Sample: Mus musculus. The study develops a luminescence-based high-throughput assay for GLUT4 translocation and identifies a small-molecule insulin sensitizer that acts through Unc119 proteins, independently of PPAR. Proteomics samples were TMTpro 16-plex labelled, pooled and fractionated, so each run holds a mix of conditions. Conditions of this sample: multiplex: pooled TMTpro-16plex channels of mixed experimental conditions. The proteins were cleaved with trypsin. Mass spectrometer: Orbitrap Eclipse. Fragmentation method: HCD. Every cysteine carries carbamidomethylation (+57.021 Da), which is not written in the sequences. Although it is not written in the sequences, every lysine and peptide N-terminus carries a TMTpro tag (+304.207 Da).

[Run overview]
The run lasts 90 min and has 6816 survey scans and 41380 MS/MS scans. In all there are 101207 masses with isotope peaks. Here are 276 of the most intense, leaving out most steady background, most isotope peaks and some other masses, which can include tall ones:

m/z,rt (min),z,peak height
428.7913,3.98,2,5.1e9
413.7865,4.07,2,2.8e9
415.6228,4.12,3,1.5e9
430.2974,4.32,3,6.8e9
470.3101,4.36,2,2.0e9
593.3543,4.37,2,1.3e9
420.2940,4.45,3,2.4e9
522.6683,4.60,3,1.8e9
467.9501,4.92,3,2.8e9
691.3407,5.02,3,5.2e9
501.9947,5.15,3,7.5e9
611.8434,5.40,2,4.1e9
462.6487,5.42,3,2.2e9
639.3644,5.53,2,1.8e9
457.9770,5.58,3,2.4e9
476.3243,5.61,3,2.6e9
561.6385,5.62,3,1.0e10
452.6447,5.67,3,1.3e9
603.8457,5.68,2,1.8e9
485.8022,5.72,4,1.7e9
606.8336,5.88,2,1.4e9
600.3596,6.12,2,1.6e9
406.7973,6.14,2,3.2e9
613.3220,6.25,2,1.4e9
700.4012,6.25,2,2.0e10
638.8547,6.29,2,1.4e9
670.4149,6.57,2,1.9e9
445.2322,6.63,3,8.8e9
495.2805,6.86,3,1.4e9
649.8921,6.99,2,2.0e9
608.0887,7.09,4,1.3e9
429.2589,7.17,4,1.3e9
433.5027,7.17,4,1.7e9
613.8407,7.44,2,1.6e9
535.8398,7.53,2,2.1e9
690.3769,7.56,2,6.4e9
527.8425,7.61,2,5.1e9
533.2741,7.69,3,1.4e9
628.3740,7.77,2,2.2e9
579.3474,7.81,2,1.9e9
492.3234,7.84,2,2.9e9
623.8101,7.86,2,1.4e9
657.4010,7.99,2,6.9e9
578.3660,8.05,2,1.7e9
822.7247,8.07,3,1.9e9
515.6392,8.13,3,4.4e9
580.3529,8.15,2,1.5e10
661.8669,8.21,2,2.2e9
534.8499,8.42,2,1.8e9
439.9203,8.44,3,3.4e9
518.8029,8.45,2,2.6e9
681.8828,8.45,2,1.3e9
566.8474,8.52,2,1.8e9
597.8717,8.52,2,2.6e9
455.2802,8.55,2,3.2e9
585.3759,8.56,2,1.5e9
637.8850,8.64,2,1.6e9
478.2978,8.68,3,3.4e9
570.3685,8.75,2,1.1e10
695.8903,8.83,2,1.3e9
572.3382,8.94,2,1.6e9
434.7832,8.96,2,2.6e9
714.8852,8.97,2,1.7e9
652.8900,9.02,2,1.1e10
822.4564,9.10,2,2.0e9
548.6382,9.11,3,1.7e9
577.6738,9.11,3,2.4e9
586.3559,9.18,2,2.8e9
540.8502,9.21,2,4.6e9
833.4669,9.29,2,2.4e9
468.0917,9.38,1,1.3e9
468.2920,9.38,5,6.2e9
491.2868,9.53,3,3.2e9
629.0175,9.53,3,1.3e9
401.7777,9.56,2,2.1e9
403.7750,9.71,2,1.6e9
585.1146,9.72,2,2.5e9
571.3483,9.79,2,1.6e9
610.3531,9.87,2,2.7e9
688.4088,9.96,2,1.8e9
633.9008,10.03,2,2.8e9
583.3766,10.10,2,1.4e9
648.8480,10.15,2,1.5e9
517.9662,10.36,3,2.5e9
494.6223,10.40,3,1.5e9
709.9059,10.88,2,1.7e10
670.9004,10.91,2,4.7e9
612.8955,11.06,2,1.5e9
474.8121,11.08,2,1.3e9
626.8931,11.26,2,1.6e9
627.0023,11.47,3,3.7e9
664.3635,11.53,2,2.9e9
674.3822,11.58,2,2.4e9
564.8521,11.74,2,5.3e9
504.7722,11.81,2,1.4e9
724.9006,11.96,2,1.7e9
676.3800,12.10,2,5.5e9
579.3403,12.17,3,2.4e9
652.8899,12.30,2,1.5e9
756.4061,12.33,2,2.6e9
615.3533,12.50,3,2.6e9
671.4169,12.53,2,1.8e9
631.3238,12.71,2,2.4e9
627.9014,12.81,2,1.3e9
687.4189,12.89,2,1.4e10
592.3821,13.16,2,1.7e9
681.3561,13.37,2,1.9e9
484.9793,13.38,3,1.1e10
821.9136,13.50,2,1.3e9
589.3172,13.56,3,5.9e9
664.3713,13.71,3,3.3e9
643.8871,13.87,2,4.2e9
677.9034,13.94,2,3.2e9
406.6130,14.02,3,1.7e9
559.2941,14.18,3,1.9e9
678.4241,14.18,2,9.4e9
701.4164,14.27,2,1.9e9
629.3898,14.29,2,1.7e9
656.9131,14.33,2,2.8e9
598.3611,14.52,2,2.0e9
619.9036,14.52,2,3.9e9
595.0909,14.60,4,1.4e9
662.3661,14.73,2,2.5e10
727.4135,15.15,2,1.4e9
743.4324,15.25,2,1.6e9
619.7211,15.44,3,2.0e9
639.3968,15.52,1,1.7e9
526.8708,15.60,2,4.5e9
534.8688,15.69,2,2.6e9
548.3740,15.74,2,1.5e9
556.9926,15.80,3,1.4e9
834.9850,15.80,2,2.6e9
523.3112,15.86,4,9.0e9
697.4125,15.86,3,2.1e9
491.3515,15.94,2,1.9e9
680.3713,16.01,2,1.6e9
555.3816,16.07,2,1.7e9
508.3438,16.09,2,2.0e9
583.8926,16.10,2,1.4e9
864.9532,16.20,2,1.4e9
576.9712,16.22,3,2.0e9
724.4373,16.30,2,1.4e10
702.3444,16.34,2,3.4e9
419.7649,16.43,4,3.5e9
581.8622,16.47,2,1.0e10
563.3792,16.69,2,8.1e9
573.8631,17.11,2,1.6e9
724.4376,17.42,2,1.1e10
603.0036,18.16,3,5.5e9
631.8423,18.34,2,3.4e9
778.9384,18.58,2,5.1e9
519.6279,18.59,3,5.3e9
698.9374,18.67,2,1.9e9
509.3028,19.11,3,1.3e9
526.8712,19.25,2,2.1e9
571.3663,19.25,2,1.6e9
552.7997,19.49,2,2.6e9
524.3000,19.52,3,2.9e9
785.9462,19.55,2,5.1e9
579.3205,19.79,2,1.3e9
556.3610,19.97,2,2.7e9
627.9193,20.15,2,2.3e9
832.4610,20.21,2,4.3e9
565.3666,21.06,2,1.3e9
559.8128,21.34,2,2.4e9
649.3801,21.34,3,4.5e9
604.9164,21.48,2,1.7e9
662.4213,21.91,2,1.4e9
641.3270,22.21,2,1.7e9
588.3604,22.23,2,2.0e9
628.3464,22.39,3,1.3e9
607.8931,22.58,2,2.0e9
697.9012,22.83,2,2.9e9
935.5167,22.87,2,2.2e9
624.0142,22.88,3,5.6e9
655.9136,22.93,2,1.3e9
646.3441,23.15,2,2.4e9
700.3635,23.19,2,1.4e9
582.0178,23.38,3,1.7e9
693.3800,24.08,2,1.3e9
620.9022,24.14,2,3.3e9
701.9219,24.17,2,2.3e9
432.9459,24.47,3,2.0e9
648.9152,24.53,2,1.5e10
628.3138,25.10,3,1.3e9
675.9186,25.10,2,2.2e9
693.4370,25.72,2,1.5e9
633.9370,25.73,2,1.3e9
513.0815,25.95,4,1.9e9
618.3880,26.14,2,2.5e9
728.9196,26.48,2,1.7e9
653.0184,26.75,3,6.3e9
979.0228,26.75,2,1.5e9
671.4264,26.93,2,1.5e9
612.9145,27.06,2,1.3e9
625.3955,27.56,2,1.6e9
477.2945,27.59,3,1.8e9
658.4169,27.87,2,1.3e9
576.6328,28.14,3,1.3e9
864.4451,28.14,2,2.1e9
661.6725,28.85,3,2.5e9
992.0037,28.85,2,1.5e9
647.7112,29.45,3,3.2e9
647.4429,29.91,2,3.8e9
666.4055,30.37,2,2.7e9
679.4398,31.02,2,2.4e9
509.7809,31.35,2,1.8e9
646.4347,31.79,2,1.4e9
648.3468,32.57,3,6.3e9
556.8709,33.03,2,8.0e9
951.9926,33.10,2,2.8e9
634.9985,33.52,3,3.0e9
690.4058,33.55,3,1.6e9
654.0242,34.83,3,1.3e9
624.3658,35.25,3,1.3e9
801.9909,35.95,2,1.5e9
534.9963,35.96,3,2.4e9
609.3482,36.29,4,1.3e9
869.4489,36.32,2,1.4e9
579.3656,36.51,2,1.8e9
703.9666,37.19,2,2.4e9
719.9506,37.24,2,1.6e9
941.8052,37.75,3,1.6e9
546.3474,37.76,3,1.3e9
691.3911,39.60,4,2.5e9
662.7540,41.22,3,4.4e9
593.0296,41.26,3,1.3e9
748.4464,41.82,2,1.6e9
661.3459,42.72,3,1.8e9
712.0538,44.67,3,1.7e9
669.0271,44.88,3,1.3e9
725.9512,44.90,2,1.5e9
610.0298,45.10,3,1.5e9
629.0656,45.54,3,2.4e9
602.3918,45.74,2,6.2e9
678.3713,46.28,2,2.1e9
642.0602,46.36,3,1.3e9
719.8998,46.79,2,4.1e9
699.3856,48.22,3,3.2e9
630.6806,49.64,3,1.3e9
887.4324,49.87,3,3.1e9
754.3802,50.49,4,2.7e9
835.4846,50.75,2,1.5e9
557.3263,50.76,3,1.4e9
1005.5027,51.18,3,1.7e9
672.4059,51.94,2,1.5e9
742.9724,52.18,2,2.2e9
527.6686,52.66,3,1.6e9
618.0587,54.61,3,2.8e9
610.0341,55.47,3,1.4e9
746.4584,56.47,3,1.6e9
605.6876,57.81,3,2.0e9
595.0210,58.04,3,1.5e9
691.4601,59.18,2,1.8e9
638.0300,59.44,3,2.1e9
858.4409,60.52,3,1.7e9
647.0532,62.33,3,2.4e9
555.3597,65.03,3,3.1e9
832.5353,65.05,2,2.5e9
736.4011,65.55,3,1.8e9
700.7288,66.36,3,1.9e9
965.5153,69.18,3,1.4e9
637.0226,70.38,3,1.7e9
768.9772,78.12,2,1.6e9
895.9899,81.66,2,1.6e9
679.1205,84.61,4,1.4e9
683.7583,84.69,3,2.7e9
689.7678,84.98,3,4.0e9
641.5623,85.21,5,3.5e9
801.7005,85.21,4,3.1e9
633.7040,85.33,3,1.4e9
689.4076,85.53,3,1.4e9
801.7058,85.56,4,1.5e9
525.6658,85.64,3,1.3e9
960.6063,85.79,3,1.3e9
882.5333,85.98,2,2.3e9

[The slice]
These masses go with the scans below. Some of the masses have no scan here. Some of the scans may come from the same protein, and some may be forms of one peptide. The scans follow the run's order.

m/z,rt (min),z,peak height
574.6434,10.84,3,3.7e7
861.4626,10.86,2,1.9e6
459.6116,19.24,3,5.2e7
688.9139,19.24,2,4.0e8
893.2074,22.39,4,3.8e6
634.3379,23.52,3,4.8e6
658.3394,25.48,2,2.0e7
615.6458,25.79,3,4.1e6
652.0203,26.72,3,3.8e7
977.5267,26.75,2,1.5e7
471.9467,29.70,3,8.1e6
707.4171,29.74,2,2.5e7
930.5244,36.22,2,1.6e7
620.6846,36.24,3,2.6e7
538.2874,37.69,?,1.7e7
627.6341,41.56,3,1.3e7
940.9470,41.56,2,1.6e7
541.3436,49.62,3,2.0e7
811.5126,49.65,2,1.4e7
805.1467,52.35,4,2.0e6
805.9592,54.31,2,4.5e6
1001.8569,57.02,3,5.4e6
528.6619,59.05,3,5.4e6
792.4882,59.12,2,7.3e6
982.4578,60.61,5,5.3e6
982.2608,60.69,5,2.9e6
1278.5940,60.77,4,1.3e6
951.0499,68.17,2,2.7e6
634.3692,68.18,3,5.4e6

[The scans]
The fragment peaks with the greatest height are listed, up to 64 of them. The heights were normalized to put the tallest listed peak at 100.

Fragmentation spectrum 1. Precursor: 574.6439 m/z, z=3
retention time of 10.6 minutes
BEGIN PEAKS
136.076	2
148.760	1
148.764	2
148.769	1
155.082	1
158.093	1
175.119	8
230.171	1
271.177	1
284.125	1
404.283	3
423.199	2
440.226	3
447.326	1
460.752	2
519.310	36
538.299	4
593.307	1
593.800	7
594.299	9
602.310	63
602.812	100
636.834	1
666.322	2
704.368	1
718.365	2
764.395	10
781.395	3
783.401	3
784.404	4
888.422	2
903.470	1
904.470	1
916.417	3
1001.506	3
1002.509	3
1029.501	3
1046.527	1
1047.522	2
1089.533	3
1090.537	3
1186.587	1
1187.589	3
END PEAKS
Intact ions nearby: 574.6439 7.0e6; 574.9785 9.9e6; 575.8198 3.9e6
Assignments:
175.12 → y1 +R
538.30 → y4 +SYL
764.40 → y6 +PE
460.75 → y7 2+ +R
602.31 → y10 2+ +PGE
404.28 → b1 +V
519.31 → b2 +D
158.09 → y1-NH3
271.18 → y2-NH3
903.47 → y7-NH3
1089.53 → y9-NH3
1186.59 → y10-NH3
593.31 → y10-H2O 2+
593.80 → y10-NH3 2+
155.08 → int PG
284.13 → int PGE
440.23 → int PGER
666.32 → int PGERPE
136.08 → Y immonium
594.30 → y10-NH3 2+ iso1
904.47 → y7-NH3 iso1
1090.54 → y9-NH3 iso1
Candidates, best first:
- VDPGERPESYLR - 99%
Protein: Zinc transporter ZIP6 (Slc39a6, Q8C145)

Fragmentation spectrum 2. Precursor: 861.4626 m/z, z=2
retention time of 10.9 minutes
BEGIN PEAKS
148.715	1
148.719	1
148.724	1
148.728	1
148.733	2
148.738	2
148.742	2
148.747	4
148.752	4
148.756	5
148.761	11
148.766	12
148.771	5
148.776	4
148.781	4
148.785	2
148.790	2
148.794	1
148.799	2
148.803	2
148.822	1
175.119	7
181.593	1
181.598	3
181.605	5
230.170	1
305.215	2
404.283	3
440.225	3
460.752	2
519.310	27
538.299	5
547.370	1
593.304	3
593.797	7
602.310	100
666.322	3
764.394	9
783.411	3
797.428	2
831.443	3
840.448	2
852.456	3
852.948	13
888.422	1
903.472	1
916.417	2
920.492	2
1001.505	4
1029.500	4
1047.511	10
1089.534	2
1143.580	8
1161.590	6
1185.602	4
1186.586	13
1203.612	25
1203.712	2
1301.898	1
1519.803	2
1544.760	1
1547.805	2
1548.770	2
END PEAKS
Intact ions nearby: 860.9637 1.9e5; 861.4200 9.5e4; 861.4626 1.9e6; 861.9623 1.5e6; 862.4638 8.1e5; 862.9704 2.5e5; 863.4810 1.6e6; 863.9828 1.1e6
The same neutral mass as scan 1, at another charge and at about the same time. Recurring here: scan 1's b1, b2, y1, y4, y6, y7 2+ and y10 2+.
Assignments:
175.12 → y1 +R
538.30 → y4 +SYL
764.39 → y6 +PE
920.49 → y7 +R
460.75 → y7 2+
1203.61 → y10 +PGE
602.31 → y10 2+
404.28 → b1 +V
519.31 → b2 +D
1547.81 → b11
903.47 → y7-NH3
1089.53 → y9-NH3
1185.60 → y10-H2O
1186.59 → y10-NH3
593.30 → y10-H2O 2+
593.80 → y10-NH3 2+
1519.80 → a11
852.46 → parent-H2O 2+
852.95 → parent-NH3 2+
440.23 → int PGER
666.32 → int PGERPE
305.22 → intact tag
Candidates, best first:
- VDPGERPESYLR - 98%
Protein: Zinc transporter ZIP6 (Slc39a6, Q8C145)

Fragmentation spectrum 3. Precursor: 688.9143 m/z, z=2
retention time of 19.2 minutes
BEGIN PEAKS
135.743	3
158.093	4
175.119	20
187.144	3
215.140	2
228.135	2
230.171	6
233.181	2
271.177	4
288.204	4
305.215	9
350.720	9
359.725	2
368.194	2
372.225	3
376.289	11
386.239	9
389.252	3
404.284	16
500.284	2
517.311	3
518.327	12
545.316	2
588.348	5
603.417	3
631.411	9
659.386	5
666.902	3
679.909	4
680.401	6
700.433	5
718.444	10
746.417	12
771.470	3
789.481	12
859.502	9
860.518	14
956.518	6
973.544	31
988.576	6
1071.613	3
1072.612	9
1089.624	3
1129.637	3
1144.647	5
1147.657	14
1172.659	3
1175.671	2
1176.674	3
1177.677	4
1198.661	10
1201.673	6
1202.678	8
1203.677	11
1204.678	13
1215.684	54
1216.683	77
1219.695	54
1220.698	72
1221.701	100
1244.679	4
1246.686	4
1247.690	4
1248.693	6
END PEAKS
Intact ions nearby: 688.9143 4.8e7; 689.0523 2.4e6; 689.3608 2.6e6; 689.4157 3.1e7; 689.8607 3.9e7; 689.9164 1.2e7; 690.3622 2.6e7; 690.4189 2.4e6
Assignments:
175.12 → y1 +R
288.20 → y2 +L
389.25 → y3 +T
517.31 → y4 +Q
588.35 → y5 +A
659.39 → y6 +A
746.42 → y7 +S
859.50 → y8 +L
973.54 → y9 +N
404.28 → b1 +V
518.33 → b2 +N
631.41 → b3 +L
718.44 → b4 +S
789.48 → b5 +A
860.52 → b6 +A
988.58 → b7 +Q
1089.62 → b8 +T
158.09 → y1-NH3
271.18 → y2-NH3
372.23 → y3-NH3
500.28 → y4-NH3
956.52 → y9-NH3
700.43 → b4-H2O
771.47 → b5-H2O
1071.61 → b8-H2O
376.29 → a1
603.42 → a3
679.91 → parent-H2O 2+
680.40 → parent-NH3 2+
305.22 → intact tag
Candidates, best first:
- VNLSAAQTLR - 99%
Protein: Programmed cell death protein 10 (Pdcd10, Q8VE70)

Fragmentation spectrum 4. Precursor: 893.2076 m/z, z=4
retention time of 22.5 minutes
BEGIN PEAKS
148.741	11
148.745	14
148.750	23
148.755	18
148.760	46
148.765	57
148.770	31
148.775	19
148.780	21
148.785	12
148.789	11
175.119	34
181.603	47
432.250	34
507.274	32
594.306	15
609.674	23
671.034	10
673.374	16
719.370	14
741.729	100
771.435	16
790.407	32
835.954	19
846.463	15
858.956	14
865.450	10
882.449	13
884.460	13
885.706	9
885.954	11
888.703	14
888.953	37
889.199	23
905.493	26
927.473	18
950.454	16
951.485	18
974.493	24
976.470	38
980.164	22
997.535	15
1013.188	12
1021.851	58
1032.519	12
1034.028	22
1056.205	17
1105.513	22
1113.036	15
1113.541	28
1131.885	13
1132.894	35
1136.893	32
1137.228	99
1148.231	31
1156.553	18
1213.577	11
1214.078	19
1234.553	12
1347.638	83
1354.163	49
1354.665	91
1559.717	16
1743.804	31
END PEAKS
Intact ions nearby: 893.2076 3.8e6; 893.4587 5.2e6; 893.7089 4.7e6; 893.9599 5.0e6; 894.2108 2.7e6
Assignments:
175.12 → y1 +R
719.37 → y6
790.41 → y7 +A
976.47 → y9 +GE
1105.51 → y10 +E
1234.55 → y11 +E
1347.64 → y12 +L
1559.72 → y14 +PD
1743.80 → y16 +PS
950.45 → y17 2+ +R
1113.04 → y20 2+ +PVE
1156.55 → y21 2+ +S
1213.58 → y22 2+ +N
1354.16 → y25 2+ +PAL
1021.85 → y28 3+ +SLR
507.27 → b2 +SD
594.31 → b3 +S
432.25 → b5 2+ +LR
673.37 → b10 2+
771.44 → b12 2+ +PV
835.95 → b13 2+ +E
609.67 → b14 3+ +R
671.03 → b16 3+ +PS
741.73 → b18 3+ +PD
865.45 → b21 3+ +LEE
884.46 → b22 3+ +G
927.47 → b23 3+ +E
980.16 → b25 3+ +AS
1013.19 → b26 3+ +V
846.46 → b5-NH3
905.49 → b14-NH3 2+
997.54 → b16-NH3 2+
888.70 → parent-H2O 4+
888.95 → parent-NH3 4+
889.20 → parent-NH3 4+ iso1
1113.54 → y20 2+ iso1
1214.08 → y22 2+ iso1
1354.67 → y25 2+ iso1
Candidates, best first:
- SDSLRPALNSPVERPSPDLEEGEASVQTER - 99%
Protein: E3 ubiquitin-protein ligase AMFR (Amfr, Q9R049)

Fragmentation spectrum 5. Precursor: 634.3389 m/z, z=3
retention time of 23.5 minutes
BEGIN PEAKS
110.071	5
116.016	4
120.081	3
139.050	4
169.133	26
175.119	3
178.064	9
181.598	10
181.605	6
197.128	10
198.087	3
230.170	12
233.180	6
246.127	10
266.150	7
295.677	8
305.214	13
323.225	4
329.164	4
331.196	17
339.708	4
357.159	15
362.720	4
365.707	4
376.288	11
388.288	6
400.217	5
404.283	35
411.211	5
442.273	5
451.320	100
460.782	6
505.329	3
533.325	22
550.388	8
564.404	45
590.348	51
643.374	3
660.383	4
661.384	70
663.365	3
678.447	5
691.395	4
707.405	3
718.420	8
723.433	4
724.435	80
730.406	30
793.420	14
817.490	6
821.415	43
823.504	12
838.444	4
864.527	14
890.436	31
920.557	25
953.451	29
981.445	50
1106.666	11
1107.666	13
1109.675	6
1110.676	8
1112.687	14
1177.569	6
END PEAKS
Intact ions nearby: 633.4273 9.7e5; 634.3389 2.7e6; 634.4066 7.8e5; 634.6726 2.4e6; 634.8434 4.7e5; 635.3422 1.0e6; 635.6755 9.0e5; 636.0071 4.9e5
Assignments:
451.32 → y1 +K
564.40 → y2 +L
724.44 → y3 +C
362.72 → y3 2+
823.50 → y4 +V
920.56 → y5 +P
460.78 → y5 2+
404.28 → b1 +V
533.33 → b2 +E
590.35 → b3 +G
661.38 → b4 +A
821.42 → b5 +C
981.45 → b6 +C
1177.57 → b8 +PV
707.41 → y3-NH3
643.37 → b4-H2O
376.29 → a1
505.33 → a2
793.42 → a5
953.45 → a6
169.13 → int PV-CO
197.13 → int PV
357.16 → int CPV
305.21 → intact tag
Candidates, best first:
- VEGACCPVCLK - 99%
Protein: Peroxidasin homolog (Pxdn, Q3UQ28)

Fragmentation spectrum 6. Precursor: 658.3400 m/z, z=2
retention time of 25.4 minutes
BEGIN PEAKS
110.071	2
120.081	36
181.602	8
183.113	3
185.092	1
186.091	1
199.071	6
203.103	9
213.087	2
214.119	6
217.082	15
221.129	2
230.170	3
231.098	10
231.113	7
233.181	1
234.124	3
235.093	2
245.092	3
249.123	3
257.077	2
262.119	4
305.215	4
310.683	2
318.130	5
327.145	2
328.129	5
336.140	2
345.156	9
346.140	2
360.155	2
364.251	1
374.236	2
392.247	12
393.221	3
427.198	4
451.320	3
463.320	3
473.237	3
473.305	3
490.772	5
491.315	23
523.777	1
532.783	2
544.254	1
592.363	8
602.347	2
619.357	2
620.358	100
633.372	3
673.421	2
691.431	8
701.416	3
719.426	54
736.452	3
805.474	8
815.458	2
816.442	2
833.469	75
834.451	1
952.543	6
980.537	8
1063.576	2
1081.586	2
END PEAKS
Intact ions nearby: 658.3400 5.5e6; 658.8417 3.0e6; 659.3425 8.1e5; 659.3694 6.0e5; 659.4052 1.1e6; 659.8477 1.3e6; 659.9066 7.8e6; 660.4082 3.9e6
Assignments:
235.09 → y2 +ES
336.14 → y3 +T
392.25 → b1 +S
491.32 → b2 +V
620.36 → b3 +E
719.43 → b4 +V
833.47 → b5 +N
980.54 → b6 +F
1081.59 → b7 +T
217.08 → y2-H2O
318.13 → y3-H2O
473.31 → b2-H2O
602.35 → b3-H2O
701.42 → b4-H2O
815.46 → b5-H2O
816.44 → b5-NH3
1063.58 → b7-H2O
364.25 → a1
463.32 → a2
592.36 → a3
691.43 → a4
805.47 → a5
952.54 → a6
203.10 → int TE-CO
213.09 → int TE-H2O
214.12 → int VN
221.13 → int FT-CO
231.10 → int TE
231.11 → int FT-H2O
234.12 → int NF-CO
249.12 → int FT
262.12 → int NF
120.08 → F immonium
305.22 → intact tag
Candidates, best first:
- SVEVNFTES - 99%
Protein: Programmed cell death protein 10 (Pdcd10, Q8VE70)

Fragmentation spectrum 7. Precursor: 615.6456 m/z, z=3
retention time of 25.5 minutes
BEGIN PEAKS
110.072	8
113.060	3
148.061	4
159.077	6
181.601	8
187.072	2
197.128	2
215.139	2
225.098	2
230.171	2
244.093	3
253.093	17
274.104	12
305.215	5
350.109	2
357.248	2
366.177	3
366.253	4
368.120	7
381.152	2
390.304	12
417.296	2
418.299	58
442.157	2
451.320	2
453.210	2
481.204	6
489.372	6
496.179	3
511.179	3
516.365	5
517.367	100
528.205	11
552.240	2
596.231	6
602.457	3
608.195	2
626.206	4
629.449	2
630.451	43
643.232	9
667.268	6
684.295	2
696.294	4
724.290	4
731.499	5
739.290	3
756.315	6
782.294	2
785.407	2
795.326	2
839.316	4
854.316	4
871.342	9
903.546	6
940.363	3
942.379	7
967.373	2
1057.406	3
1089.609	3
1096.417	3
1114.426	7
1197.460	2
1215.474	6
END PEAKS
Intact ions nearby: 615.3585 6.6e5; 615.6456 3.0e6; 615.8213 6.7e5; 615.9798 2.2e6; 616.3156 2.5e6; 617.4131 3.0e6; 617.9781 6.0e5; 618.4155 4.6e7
Assignments:
148.06 → y1 +E
528.21 → y4 +HDQ
643.23 → y5 +D
756.32 → y6 +I
871.34 → y7 +D
942.38 → y8 +A
1057.41 → y9 +D
1114.43 → y10 +G
1215.47 → y11 +T
418.30 → b1 +I
517.37 → b2 +V
630.45 → b3 +I
731.50 → b4 +T
903.55 → b6 +GD
1089.61 → b8 +AD
785.41 → b12 2+
511.18 → y4-NH3
626.21 → y5-NH3
739.29 → y6-NH3
854.32 → y7-NH3
1096.42 → y10-H2O
1197.46 → y11-H2O
390.30 → a1
489.37 → a2
602.46 → a3
159.08 → int TG
187.07 → int DA
197.13 → int IT-H2O
215.14 → int IT
225.10 → int DH-CO
244.09 → int DQ
253.09 → int DH
274.10 → int TGD
366.18 → int IDH
368.12 → int DHD
381.15 → int HDQ
481.20 → int DIDH
496.18 → int DHDQ
110.07 → H immonium
305.22 → intact tag
Candidates, best first:
- IVITGDADIDHDQE - 99%
Protein: a variant or close relative of Band 4.1-like protein 3 (Epb41l3, Q9WV92)

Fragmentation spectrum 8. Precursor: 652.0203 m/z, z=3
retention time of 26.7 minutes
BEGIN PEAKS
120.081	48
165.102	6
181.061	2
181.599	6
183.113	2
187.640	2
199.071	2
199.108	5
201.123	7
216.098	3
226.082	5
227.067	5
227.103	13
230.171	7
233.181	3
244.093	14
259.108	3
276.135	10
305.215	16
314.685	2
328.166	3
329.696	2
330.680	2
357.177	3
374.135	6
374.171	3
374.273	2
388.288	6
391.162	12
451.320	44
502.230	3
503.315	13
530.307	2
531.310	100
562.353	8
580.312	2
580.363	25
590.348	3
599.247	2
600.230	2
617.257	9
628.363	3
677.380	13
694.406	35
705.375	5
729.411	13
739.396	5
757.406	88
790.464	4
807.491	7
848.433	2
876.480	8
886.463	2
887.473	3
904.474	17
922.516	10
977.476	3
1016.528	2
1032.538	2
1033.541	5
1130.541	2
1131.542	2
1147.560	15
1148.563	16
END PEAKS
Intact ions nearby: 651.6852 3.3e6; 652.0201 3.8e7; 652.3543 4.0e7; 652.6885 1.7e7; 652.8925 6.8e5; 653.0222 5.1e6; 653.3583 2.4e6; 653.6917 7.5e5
Assignments:
451.32 → y1 +K
580.36 → y2 +E
694.41 → y3 +N
807.49 → y4 +L
922.52 → y5 +D
531.31 → b2 +PE
628.36 → b3 +P
757.41 → b4 +E
904.47 → b5 +F
1032.54 → b6 +Q
1147.56 → b7 +D
562.35 → y2-H2O
677.38 → y3-NH3
790.46 → y4-NH3
1033.54 → y6-NH3
739.40 → b4-H2O
886.46 → b5-H2O
1130.54 → b7-NH3
374.27 → a1
503.32 → a2
729.41 → a4
876.48 → a5
199.11 → int EP-CO
216.10 → int QD-CO
227.10 → int EP
244.09 → int QD
276.14 → int FQ
357.18 → int QDL
374.17 → int PEF
391.16 → int FQD
502.23 → int PEFQ
617.26 → int PEFQD
120.08 → F immonium
305.22 → intact tag
1131.54 → b7-NH3 iso1
1148.56 → b7 iso1
Candidates, best first:
- PEPEFQDLNEK - 99%
Protein: Programmed cell death protein 10 (Pdcd10, Q8VE70)

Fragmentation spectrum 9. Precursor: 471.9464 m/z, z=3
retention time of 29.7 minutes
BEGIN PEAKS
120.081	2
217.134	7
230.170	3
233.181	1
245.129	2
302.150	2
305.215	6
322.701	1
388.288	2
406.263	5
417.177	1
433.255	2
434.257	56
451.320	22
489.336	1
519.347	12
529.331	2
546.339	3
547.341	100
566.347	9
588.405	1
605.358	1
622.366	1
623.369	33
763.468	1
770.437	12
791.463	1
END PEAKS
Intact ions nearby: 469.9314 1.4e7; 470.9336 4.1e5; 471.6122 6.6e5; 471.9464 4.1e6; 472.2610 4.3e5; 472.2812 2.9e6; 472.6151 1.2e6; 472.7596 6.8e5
Assignments:
451.32 → y1 +K
566.35 → y2 +D
623.37 → y3 +G
770.44 → y4 +F
434.26 → b1 +E
547.34 → b2 +L
791.46 → b4 +PF
605.36 → y3-H2O
529.33 → b2-H2O
406.26 → a1
519.35 → a2
763.47 → a4
217.13 → int PF-CO
245.13 → int PF
302.15 → int PFG
417.18 → int PFGD
120.08 → F immonium
305.22 → intact tag
Candidates, best first:
- ELPFGDK - 99%
Protein: Cold shock domain-containing protein E1 (Csde1, Q91W50)

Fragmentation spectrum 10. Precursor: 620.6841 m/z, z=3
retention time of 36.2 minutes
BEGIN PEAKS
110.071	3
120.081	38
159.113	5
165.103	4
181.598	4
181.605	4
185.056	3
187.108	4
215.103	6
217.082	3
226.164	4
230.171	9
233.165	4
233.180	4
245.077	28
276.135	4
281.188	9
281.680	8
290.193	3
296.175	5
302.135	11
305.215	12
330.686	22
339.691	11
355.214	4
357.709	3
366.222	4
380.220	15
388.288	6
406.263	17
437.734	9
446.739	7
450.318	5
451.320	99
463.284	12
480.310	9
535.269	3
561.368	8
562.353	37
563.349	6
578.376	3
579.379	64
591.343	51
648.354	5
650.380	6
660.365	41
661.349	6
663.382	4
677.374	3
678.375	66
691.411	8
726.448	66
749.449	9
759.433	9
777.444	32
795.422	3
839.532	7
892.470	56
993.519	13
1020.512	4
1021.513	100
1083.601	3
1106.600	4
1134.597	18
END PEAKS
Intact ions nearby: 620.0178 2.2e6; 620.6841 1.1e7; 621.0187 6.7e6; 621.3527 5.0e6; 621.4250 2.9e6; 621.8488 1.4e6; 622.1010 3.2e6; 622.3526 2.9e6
Assignments:
451.32 → y1 +K
226.16 → y1 2+
579.38 → y2 +Q
290.19 → y2 2+
726.45 → y3 +F
839.53 → y4 +L
1083.60 → y6 +DE
406.26 → b1 +T
463.28 → b2 +G
591.34 → b3 +Q
678.38 → b4 +S
777.44 → b5 +V
892.47 → b6 +D
1021.51 → b7 +E
1134.60 → b8 +L
561.37 → y2-H2O
562.35 → y2-NH3
281.68 → y2-NH3 2+
355.21 → y3-NH3 2+
660.37 → b4-H2O
661.35 → b4-NH3
759.43 → b5-H2O
563.35 → a3
650.38 → a4
749.45 → a5
993.52 → a7
1106.60 → a8
159.11 → int SV-CO
187.11 → int SV
215.10 → int VD
217.08 → int DE-CO
245.08 → int DE
276.14 → int FQ
302.14 → int SVD
120.08 → F immonium
305.22 → intact tag
Candidates, best first:
- TGQSVDELFQK - 99%
Protein: Ras-related protein Rab-24 (Rab24, P35290)

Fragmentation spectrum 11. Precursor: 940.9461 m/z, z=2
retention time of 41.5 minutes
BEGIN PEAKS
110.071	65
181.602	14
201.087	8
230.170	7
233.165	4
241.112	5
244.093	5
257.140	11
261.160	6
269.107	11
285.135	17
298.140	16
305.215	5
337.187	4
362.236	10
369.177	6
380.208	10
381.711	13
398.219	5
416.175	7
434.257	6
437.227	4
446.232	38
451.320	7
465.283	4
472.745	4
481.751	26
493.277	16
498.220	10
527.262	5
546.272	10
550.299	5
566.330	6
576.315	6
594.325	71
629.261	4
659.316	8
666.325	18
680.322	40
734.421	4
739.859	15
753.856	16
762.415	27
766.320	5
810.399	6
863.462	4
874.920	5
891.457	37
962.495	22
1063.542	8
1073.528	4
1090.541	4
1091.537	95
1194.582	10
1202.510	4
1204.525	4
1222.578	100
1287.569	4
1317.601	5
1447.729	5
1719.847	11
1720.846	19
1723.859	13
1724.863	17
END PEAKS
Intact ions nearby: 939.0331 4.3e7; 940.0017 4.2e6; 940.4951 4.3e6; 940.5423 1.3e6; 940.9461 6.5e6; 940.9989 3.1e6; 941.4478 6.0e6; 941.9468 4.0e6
Assignments:
659.32 → y5
1287.57 → y11
362.24 → b1 +G
493.28 → b2 +M
594.33 → b3 +T
762.42 → b5 +PA
891.46 → b6 +E
962.50 → b7 +A
1091.54 → b8 +E
1222.58 → b9 +M
680.32 → b10 2+ +H
753.86 → b11 2+ +F
810.40 → b12 2+ +L
874.92 → b13 2+ +E
244.09 → y2-H2O
576.32 → b3-H2O
1073.53 → b8-H2O
465.28 → a2
566.33 → a3
734.42 → a5
863.46 → a6
1063.54 → a8
1194.58 → a9
201.09 → int AE
233.17 → int FL-CO
241.11 → int MH-CO
257.14 → int HF-CO
261.16 → int FL
269.11 → int MH
285.14 → int HF
298.14 → int PAE
369.18 → int PAEA
398.22 → int HFL
416.18 → int MHF
498.22 → int PAEAE
527.26 → int HFLE
629.26 → int PAEAEM
110.07 → H immonium
305.22 → intact tag
Candidates, best first:
- GMTPAEAEMHFLEN - 99%
Protein: Band 4.1-like protein 3 (Epb41l3, Q9WV92)

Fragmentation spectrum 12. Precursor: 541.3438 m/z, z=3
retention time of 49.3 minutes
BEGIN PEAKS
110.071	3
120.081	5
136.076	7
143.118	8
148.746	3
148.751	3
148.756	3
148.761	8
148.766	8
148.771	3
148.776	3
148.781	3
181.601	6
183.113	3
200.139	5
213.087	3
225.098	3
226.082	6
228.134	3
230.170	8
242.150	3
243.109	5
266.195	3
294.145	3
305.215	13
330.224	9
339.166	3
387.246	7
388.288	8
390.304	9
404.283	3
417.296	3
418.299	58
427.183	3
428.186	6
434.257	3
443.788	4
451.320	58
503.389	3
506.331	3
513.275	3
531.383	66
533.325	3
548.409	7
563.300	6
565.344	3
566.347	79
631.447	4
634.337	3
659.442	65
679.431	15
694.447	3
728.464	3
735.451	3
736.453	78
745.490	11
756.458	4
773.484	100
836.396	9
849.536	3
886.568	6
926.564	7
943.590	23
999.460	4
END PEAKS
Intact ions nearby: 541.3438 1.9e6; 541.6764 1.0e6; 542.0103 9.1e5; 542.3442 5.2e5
Assignments:
451.32 → y1 +K
566.35 → y2 +D
679.43 → y3 +I
736.45 → y4 +G
849.54 → y5 +I
418.30 → b1 +L
531.38 → b2 +L
659.44 → b3 +Q
773.48 → b4 +N
886.57 → b5 +I
943.59 → b6 +G
756.46 → b4-NH3
926.56 → b6-NH3
390.30 → a1
503.39 → a2
631.45 → a3
745.49 → a4
200.14 → int NI-CO
228.13 → int NI
242.15 → int LQ
243.11 → int QN
305.22 → intact tag
Candidates, best first:
- LLQNIGIDK - 99%
Protein: Zinc transporter ZIP6 (Slc39a6, Q8C145)

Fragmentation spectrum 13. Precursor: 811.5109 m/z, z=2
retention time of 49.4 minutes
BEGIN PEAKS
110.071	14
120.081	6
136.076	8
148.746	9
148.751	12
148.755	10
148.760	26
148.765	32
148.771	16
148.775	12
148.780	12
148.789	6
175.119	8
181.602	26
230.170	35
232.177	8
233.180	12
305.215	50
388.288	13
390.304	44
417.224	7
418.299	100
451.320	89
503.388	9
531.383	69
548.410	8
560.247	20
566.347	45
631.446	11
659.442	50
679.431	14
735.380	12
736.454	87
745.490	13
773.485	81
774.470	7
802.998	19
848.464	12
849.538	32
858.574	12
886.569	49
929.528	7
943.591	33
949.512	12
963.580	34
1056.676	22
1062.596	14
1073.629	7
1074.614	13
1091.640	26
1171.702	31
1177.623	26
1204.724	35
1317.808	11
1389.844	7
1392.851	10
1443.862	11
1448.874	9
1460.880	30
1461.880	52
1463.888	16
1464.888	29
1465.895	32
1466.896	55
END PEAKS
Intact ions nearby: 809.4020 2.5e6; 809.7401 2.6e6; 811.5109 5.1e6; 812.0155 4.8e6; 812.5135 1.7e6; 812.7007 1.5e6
Same neutral mass as scan 12, in a different charge state and at about the same time. The peaks in common include scan 12's b4, b5, b6, y1, y2, y3, y4 and y5.
Assignments:
451.32 → y1 +K
566.35 → y2 +D
679.43 → y3 +I
736.45 → y4 +G
849.54 → y5 +I
963.58 → y6 +N
1091.64 → y7 +Q
1204.72 → y8 +L
418.30 → b1 +L
531.38 → b2 +L
659.44 → b3 +Q
773.49 → b4 +N
886.57 → b5 +I
943.59 → b6 +G
1056.68 → b7 +I
1171.70 → b8 +D
1073.63 → y7-H2O
1074.61 → y7-NH3
390.30 → a1
503.39 → a2
631.45 → a3
745.49 → a4
858.57 → a5
803.00 → parent-NH3 2+
305.22 → intact tag
Candidates, best first:
- LLQNIGIDK - 99%
Protein: Zinc transporter ZIP6 (Slc39a6, Q8C145)

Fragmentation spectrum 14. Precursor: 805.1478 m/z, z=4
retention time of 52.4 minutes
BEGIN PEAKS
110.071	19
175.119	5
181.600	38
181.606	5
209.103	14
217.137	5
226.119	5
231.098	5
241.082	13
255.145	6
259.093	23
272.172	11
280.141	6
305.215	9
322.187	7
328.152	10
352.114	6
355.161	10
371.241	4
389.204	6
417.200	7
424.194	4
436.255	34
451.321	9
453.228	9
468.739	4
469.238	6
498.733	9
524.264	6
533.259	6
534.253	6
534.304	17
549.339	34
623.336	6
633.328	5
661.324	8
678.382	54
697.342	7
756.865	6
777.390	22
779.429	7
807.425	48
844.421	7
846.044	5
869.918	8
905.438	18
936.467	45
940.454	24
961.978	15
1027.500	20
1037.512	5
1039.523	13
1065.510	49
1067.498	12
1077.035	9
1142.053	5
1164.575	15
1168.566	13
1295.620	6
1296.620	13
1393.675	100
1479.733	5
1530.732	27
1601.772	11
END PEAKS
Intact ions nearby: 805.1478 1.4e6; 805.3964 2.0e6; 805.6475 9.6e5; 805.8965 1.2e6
Assignments:
175.12 → y1 +R
272.17 → y2 +P
371.24 → y3 +V
534.30 → y4 +Y
777.39 → y6 +NE
940.45 → y7 +Y
1039.52 → y8 +V
1168.57 → y9 +E
1296.62 → y10 +Q
1393.68 → y11 +P
697.34 → y11 2+
1530.73 → y12 +H
1601.77 → y13 +A
869.92 → y14 2+ +H
905.44 → y15 2+ +A
961.98 → y16 2+ +I
1027.50 → y17 2+ +M
1077.04 → y18 2+ +V
436.26 → b1 +M
549.34 → b2 +L
678.38 → b3 +E
807.43 → b4 +E
936.47 → b5 +E
1065.51 → b6 +E
1164.58 → b7 +V
1295.62 → b8 +M
1479.73 → b10 +IA
844.42 → b12 2+ +HA
255.15 → y2-NH3
756.87 → y12-H2O 2+
779.43 → a4
1037.51 → a6
209.10 → int AH
226.12 → int PQ
231.10 → int EE-CO
241.08 → int EE-H2O
259.09 → int EE
280.14 → int AHA
322.19 → int IAH
355.16 → int PQE
417.20 → int AHAH
453.23 → int MIAH
110.07 → H immonium
305.22 → intact tag
Candidates, best first:
- MLEEEEVMIAHAHPQEVYNEYVPR - 99%
Protein: Zinc transporter ZIP6 (Slc39a6, Q8C145)

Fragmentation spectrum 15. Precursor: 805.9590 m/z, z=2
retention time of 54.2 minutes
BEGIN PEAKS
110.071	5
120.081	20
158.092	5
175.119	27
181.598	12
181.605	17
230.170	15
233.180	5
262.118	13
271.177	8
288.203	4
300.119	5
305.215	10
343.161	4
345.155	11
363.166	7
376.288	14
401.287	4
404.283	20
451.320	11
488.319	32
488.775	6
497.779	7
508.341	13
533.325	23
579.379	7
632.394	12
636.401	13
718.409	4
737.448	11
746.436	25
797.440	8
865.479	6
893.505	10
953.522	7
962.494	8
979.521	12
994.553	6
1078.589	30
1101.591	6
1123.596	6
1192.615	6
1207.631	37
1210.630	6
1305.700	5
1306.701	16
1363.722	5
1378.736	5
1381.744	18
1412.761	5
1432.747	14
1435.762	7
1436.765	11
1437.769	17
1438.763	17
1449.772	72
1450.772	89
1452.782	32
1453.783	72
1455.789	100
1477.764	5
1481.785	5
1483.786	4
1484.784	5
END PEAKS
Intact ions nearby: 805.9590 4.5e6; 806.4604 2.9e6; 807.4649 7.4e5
Assignments:
175.12 → y1 +R
288.20 → y2 +L
401.29 → y3 +L
488.32 → y4 +S
718.41 → y6 +TE
865.48 → y7 +F
979.52 → y8 +N
1078.59 → y9 +V
1207.63 → y10 +E
404.28 → b1 +V
533.33 → b2 +E
632.39 → b3 +V
746.44 → b4 +N
893.51 → b5 +F
994.55 → b6 +T
1123.60 → b7 +E
1210.63 → b8 +S
158.09 → y1-NH3
271.18 → y2-NH3
962.49 → y8-NH3
1192.62 → b8-H2O
1305.70 → b9-H2O
376.29 → a1
797.44 → parent-NH3 2+
343.16 → int EVN
345.16 → int NFT-H2O
363.17 → int NFT
120.08 → F immonium
305.22 → intact tag
Candidates, best first:
- VEVNFTESLLR - 99%
Protein: Programmed cell death protein 10 (Pdcd10, Q8VE70)

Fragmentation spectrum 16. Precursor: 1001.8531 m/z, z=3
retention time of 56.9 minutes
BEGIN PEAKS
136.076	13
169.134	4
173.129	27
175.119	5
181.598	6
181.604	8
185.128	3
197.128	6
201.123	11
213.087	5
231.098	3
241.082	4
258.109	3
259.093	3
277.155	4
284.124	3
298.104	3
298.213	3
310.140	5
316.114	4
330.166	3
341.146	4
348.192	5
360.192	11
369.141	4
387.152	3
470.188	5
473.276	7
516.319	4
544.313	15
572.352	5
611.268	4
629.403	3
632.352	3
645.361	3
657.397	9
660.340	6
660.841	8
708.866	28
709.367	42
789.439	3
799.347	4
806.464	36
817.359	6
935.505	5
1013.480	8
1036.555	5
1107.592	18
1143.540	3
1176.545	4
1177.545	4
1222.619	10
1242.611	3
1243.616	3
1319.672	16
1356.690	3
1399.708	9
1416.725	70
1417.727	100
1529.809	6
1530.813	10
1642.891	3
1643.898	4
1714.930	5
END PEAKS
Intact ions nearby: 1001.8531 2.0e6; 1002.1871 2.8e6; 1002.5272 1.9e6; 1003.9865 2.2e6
Assignments: none
Candidates, best first: no confident match

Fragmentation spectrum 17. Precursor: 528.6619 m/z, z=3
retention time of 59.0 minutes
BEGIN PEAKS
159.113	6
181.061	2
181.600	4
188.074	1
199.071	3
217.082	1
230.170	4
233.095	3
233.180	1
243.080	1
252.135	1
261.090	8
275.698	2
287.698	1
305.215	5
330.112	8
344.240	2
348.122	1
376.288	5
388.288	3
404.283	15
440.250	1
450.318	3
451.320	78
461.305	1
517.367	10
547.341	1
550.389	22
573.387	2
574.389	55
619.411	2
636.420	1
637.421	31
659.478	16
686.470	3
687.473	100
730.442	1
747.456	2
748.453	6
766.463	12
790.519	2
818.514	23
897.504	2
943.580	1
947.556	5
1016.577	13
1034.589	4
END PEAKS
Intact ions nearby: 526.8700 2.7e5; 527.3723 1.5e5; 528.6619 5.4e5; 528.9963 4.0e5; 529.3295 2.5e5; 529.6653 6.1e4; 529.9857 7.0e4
Assignments:
451.32 → y1 +K
550.39 → y2 +V
275.70 → y2 2+
637.42 → y3 +S
766.46 → y4 +E
897.50 → y5 +M
404.28 → b1 +V
517.37 → b2 +L
574.39 → b3 +G
687.47 → b4 +L
818.51 → b5 +M
947.56 → b6 +E
1034.59 → b7 +S
619.41 → y3-H2O
748.45 → y4-H2O
440.25 → y5-H2O 2+
1016.58 → b7-H2O
376.29 → a1
659.48 → a4
790.52 → a5
199.07 → int ES-H2O
217.08 → int ES
233.10 → int ME-CO
243.08 → int ME-H2O
261.09 → int ME
330.11 → int MES-H2O
348.12 → int MES
305.22 → intact tag
Candidates, best first:
- VLGLMESVK - 99%
Protein: Perilipin-3 (Plin3, Q9DBG5)

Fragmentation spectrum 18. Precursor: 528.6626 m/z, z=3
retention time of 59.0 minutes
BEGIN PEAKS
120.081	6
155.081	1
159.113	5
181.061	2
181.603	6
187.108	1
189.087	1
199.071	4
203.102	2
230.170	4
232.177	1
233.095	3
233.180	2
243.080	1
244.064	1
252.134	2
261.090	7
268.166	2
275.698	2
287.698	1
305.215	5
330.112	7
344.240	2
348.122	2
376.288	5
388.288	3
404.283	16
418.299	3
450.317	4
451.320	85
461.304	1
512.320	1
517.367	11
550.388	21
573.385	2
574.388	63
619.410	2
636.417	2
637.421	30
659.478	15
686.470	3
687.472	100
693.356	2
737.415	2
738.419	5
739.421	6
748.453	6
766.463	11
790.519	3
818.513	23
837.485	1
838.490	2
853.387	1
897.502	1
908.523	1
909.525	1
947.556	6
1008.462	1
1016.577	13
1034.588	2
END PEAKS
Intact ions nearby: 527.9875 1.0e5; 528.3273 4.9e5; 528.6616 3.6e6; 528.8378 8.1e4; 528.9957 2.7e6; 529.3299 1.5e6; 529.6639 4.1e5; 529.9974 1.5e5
The same precursor as scan 17 and at about the same time. The peaks in common include that scan's b6, b7, y1, y2, y2 2+, y3, y4 and y5.
Assignments:
451.32 → y1 +K
550.39 → y2 +V
275.70 → y2 2+
637.42 → y3 +S
766.46 → y4 +E
897.50 → y5 +M
404.28 → b1 +V
517.37 → b2 +L
574.39 → b3 +G
687.47 → b4 +L
818.51 → b5 +M
947.56 → b6 +E
1034.59 → b7 +S
619.41 → y3-H2O
748.45 → y4-H2O
1016.58 → b7-H2O
376.29 → a1
659.48 → a4
790.52 → a5
159.11 → int SV-CO
187.11 → int SV
233.10 → int ME-CO
243.08 → int ME-H2O
261.09 → int ME
330.11 → int MES-H2O
348.12 → int MES
305.22 → intact tag
Candidates, best first:
- VLGLMESVK - 99%
Protein: Perilipin-3 (Plin3, Q9DBG5)

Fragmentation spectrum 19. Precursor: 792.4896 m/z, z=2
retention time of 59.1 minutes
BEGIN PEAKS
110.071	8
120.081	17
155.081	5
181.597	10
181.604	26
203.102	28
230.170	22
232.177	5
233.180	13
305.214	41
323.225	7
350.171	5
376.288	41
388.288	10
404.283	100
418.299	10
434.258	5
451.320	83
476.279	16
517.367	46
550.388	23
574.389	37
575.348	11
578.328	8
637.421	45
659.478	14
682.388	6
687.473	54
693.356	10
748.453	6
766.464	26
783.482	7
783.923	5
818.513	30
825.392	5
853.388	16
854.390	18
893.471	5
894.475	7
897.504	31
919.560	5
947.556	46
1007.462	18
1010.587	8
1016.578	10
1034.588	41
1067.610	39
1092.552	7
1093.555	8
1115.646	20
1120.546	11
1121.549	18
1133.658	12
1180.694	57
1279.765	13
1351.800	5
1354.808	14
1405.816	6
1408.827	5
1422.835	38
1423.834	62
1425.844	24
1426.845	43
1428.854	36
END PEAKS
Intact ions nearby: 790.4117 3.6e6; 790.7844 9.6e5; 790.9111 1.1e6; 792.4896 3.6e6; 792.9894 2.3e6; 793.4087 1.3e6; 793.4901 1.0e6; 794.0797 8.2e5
Same neutral mass as scan 17, at another charge and at about the same time. The peaks in common include that scan's b5, b6, b7, y1, y2, y3, y4 and y5.
Assignments:
451.32 → y1 +K
550.39 → y2 +V
637.42 → y3 +S
766.46 → y4 +E
897.50 → y5 +M
1010.59 → y6 +L
1067.61 → y7 +G
1180.69 → y8 +L
404.28 → b1 +V
517.37 → b2 +L
574.39 → b3 +G
687.47 → b4 +L
818.51 → b5 +M
947.56 → b6 +E
1034.59 → b7 +S
1133.66 → b8 +V
748.45 → y4-H2O
1016.58 → b7-H2O
1115.65 → b8-H2O
376.29 → a1
659.48 → a4
919.56 → a6
783.48 → parent-H2O 2+
305.21 → intact tag
Candidates, best first:
- VLGLMESVK - 99%
Protein: Perilipin-3 (Plin3, Q9DBG5)

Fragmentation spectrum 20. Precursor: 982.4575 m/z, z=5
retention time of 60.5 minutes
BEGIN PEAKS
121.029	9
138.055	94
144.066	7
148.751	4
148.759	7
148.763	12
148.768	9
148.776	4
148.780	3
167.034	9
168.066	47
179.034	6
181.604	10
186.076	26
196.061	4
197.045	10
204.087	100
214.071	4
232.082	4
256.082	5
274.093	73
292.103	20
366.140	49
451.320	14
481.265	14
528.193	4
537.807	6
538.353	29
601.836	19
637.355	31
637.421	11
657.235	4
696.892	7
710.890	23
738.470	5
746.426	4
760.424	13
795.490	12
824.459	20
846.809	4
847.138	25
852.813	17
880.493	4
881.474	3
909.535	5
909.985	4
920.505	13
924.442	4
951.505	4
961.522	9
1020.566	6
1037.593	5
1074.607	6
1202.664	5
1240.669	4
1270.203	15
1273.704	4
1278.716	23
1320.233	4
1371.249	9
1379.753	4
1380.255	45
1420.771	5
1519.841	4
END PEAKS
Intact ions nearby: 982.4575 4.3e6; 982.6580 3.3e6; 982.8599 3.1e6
Assignments:
451.32 → y1 +K
538.35 → y2 +S
637.42 → y3 +V
738.47 → y4 +T
795.49 → y5 +G
909.54 → y6 +N
1037.59 → y7 +Q
824.46 → b4
961.52 → b5 +H
481.27 → b5 2+
1074.61 → b6 +L
537.81 → b6 2+
1202.66 → b7 +Q
601.84 → b7 2+
1273.70 → b8 +A
637.36 → b8 2+
1420.77 → b9 +F
710.89 → b9 2+
1519.84 → b10 +V
760.42 → b10 2+
881.47 → b12 2+ +QN
909.99 → b13 2+ +G
1020.57 → y7-NH3
951.51 → b14-H2O 2+
138.06 → ox HexNAc fragment
144.07 → ox HexNAc fragment
168.07 → ox HexNAc-2H2O
186.08 → ox HexNAc-H2O
204.09 → ox HexNAc
274.09 → ox NeuAc-H2O
292.10 → ox NeuAc
366.14 → ox HexHexNAc
528.19 → ox Hex2HexNAc
657.24 → ox HexHexNAcNeuAc
852.81 → Y0 3+
920.51 → Y1 3+
1278.72 → Y0 2+
1380.26 → Y1 2+
Candidates, best first:
- YWGIHLQAFVQNGTVSK, glycosylated (about 2352 Da of glycan, composition uncertain) - 90%
Protein: Lysosome-associated membrane glycoprotein 2 (Lamp2, P17047)

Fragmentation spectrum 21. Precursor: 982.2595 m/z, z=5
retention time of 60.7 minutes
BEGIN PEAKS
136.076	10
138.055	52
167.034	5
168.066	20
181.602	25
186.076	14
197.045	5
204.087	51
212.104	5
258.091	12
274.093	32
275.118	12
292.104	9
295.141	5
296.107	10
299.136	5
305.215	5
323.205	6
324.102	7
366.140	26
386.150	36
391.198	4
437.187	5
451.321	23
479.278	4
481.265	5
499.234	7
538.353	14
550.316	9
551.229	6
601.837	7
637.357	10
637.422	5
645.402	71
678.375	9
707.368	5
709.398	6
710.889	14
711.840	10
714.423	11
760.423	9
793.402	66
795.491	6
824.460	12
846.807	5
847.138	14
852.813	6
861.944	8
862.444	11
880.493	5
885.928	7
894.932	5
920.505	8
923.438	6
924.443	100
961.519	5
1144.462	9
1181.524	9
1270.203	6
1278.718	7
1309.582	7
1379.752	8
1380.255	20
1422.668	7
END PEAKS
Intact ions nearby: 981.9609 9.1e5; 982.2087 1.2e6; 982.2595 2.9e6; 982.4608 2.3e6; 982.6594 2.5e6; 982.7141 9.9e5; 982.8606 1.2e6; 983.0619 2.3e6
Assignments:
451.32 → y1 +K
538.35 → y2 +S
637.42 → y3 +V
795.49 → y5 +GT
824.46 → b4
961.52 → b5 +H
481.27 → b5 2+
601.84 → b7 2+ +LQ
637.36 → b8 2+ +A
710.89 → b9 2+ +F
760.42 → b10 2+ +V
138.06 → ox HexNAc fragment
168.07 → ox HexNAc-2H2O
186.08 → ox HexNAc-H2O
204.09 → ox HexNAc
366.14 → ox HexHexNAc
852.81 → Y0 3+
920.51 → Y1 3+
1278.72 → Y0 2+
1380.26 → Y1 2+
136.08 → Y immonium
305.22 → intact tag
Candidates, best first:
- YWGIHLQAFVQNGTVSK plus an N-glycan near 2351 Da; its composition is open - 90%
Protein: Lysosome-associated membrane glycoprotein 2 (Lamp2, P17047)

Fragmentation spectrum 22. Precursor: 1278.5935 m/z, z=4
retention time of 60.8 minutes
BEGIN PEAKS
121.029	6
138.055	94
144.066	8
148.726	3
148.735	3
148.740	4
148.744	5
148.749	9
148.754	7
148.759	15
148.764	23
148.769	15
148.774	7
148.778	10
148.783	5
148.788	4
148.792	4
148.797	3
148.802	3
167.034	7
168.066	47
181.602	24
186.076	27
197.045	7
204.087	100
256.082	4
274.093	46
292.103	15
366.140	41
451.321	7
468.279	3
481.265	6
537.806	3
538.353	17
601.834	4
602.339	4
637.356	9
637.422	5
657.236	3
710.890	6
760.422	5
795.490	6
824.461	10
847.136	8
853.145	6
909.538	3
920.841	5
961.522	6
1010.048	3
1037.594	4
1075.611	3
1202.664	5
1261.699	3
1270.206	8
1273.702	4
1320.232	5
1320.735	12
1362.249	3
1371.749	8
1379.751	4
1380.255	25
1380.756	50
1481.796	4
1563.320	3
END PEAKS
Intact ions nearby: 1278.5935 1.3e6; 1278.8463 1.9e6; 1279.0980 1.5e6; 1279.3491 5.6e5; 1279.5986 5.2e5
Assignments:
451.32 → y1 +K
538.35 → y2 +S
637.42 → y3 +V
795.49 → y5 +GT
909.54 → y6 +N
1037.59 → y7 +Q
468.28 → b1 +Y
824.46 → b4 +WGI
961.52 → b5 +H
481.27 → b5 2+
537.81 → b6 2+ +L
1202.66 → b7 +Q
601.83 → b7 2+
1273.70 → b8 +A
637.36 → b8 2+
710.89 → b9 2+ +F
760.42 → b10 2+ +V
1010.05 → b15 2+
138.06 → ox HexNAc fragment
144.07 → ox HexNAc fragment
168.07 → ox HexNAc-2H2O
186.08 → ox HexNAc-H2O
204.09 → ox HexNAc
274.09 → ox NeuAc-H2O
292.10 → ox NeuAc
366.14 → ox HexHexNAc
657.24 → ox HexHexNAcNeuAc
1380.26 → Y1 2+
1481.80 → Y2 2+
602.34 → b7 2+ iso1
1380.76 → Y1 2+ iso1
Candidates, best first:
- YWGIHLQAFVQNGTVSK with an N-glycan of about 2555 Da, composition not settled - 90%
Protein: Lysosome-associated membrane glycoprotein 2 (Lamp2, P17047)

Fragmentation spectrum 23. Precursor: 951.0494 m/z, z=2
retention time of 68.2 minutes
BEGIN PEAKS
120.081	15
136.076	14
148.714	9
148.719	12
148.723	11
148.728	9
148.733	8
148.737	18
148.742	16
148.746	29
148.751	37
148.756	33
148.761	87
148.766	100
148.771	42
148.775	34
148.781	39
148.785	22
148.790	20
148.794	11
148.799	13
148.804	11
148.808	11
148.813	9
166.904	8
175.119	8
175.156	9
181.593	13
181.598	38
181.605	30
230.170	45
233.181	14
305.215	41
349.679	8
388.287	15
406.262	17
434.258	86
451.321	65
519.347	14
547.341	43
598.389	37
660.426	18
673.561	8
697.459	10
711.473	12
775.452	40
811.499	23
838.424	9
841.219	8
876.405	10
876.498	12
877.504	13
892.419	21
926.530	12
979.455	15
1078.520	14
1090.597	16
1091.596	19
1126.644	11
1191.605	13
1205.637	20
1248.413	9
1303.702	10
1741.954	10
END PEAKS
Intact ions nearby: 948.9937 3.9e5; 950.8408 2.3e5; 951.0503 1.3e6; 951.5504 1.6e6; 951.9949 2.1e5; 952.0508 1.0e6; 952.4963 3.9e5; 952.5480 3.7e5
Assignments:
451.32 → y1 +K
598.39 → y2 +F
697.46 → y3 +V
811.50 → y4 +N
926.53 → y5 +N[Deamidated]
1126.64 → y7 +TV
434.26 → b1 +E
547.34 → b2 +L
660.43 → b3 +L
775.45 → b4 +D
876.50 → b5 +T
1090.60 → b7 +VN[Deamidated]
1303.70 → b9 +NV
406.26 → a1
519.35 → a2
120.08 → F immonium
305.22 → intact tag
877.50 → b5 iso1
1091.60 → b7 iso1
Candidates, best first:
- ELLDTVN[Deamidated]NVFK - 99%
Protein: Programmed cell death protein 10 (Pdcd10, Q8VE70)

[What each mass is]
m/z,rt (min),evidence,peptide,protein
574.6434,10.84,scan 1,VDPGERPESYLR,Slc39a6
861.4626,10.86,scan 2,VDPGERPESYLR,Slc39a6
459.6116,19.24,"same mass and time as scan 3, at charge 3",VNLSAAQTLR,Pdcd10
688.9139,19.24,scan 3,VNLSAAQTLR,Pdcd10
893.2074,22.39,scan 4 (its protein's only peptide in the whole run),SDSLRPALNSPVERPSPDLEEGEASVQTER,Amfr (rests on one peptide)
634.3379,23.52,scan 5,VEGACCPVCLK,Pxdn
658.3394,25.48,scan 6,SVEVNFTES,Pdcd10
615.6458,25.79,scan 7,IVITGDADIDHDQE,a variant or close relative of Epb41l3
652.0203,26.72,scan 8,PEPEFQDLNEK,Pdcd10
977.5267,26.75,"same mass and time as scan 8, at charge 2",PEPEFQDLNEK,Pdcd10
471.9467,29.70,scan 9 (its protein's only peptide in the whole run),ELPFGDK,Csde1 (rests on one peptide)
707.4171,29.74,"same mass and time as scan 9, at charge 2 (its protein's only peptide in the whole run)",ELPFGDK,Csde1 (rests on one peptide)
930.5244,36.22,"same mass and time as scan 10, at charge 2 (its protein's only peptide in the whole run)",TGQSVDELFQK,Rab24 (rests on one peptide)
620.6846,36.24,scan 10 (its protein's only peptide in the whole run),TGQSVDELFQK,Rab24 (rests on one peptide)
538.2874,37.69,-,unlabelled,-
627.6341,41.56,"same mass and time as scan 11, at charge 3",GMTPAEAEMHFLEN,Epb41l3
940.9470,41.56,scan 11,GMTPAEAEMHFLEN,Epb41l3
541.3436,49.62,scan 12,LLQNIGIDK,Slc39a6
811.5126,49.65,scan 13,LLQNIGIDK,Slc39a6
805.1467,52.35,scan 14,MLEEEEVMIAHAHPQEVYNEYVPR,Slc39a6
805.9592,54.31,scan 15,VEVNFTESLLR,Pdcd10
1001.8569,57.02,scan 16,unlabelled,-
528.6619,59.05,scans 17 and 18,VLGLMESVK,Plin3
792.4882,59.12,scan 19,VLGLMESVK,Plin3
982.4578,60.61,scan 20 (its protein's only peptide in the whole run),YWGIHLQAFVQNGTVSK carrying about 2352 Da of N-glycan of unsettled composition,Lamp2 (rests on one peptide)
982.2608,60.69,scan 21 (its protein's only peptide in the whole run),"YWGIHLQAFVQNGTVSK, glycosylated (about 2351 Da of glycan, composition uncertain)",Lamp2 (rests on one peptide)
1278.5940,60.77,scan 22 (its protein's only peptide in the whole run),YWGIHLQAFVQNGTVSK carrying about 2555 Da of N-glycan of unsettled composition,Lamp2 (rests on one peptide)
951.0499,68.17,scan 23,ELLDTVN[Deamidated]NVFK,Pdcd10
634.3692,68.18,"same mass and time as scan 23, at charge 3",ELLDTVN[Deamidated]NVFK,Pdcd10

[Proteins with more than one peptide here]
- Scans 1, 2, 12, 13 and 14: 3 peptides of Zinc transporter ZIP6 (Slc39a6, Q8C145). These scans cover residues 79-87, 494-505 and 521-544 of its 765 residues.
- Scans 3, 6, 8, 15 and 23: 5 peptides of Programmed cell death protein 10 (Pdcd10, Q8VE70). These scans cover residues 36-45, 71-82, 96-106 and 140-150 of its 212 residues.
- Scans 7 and 11: 2 peptides of Band 4.1-like protein 3 (Epb41l3, Q9WV92) or of its close relatives.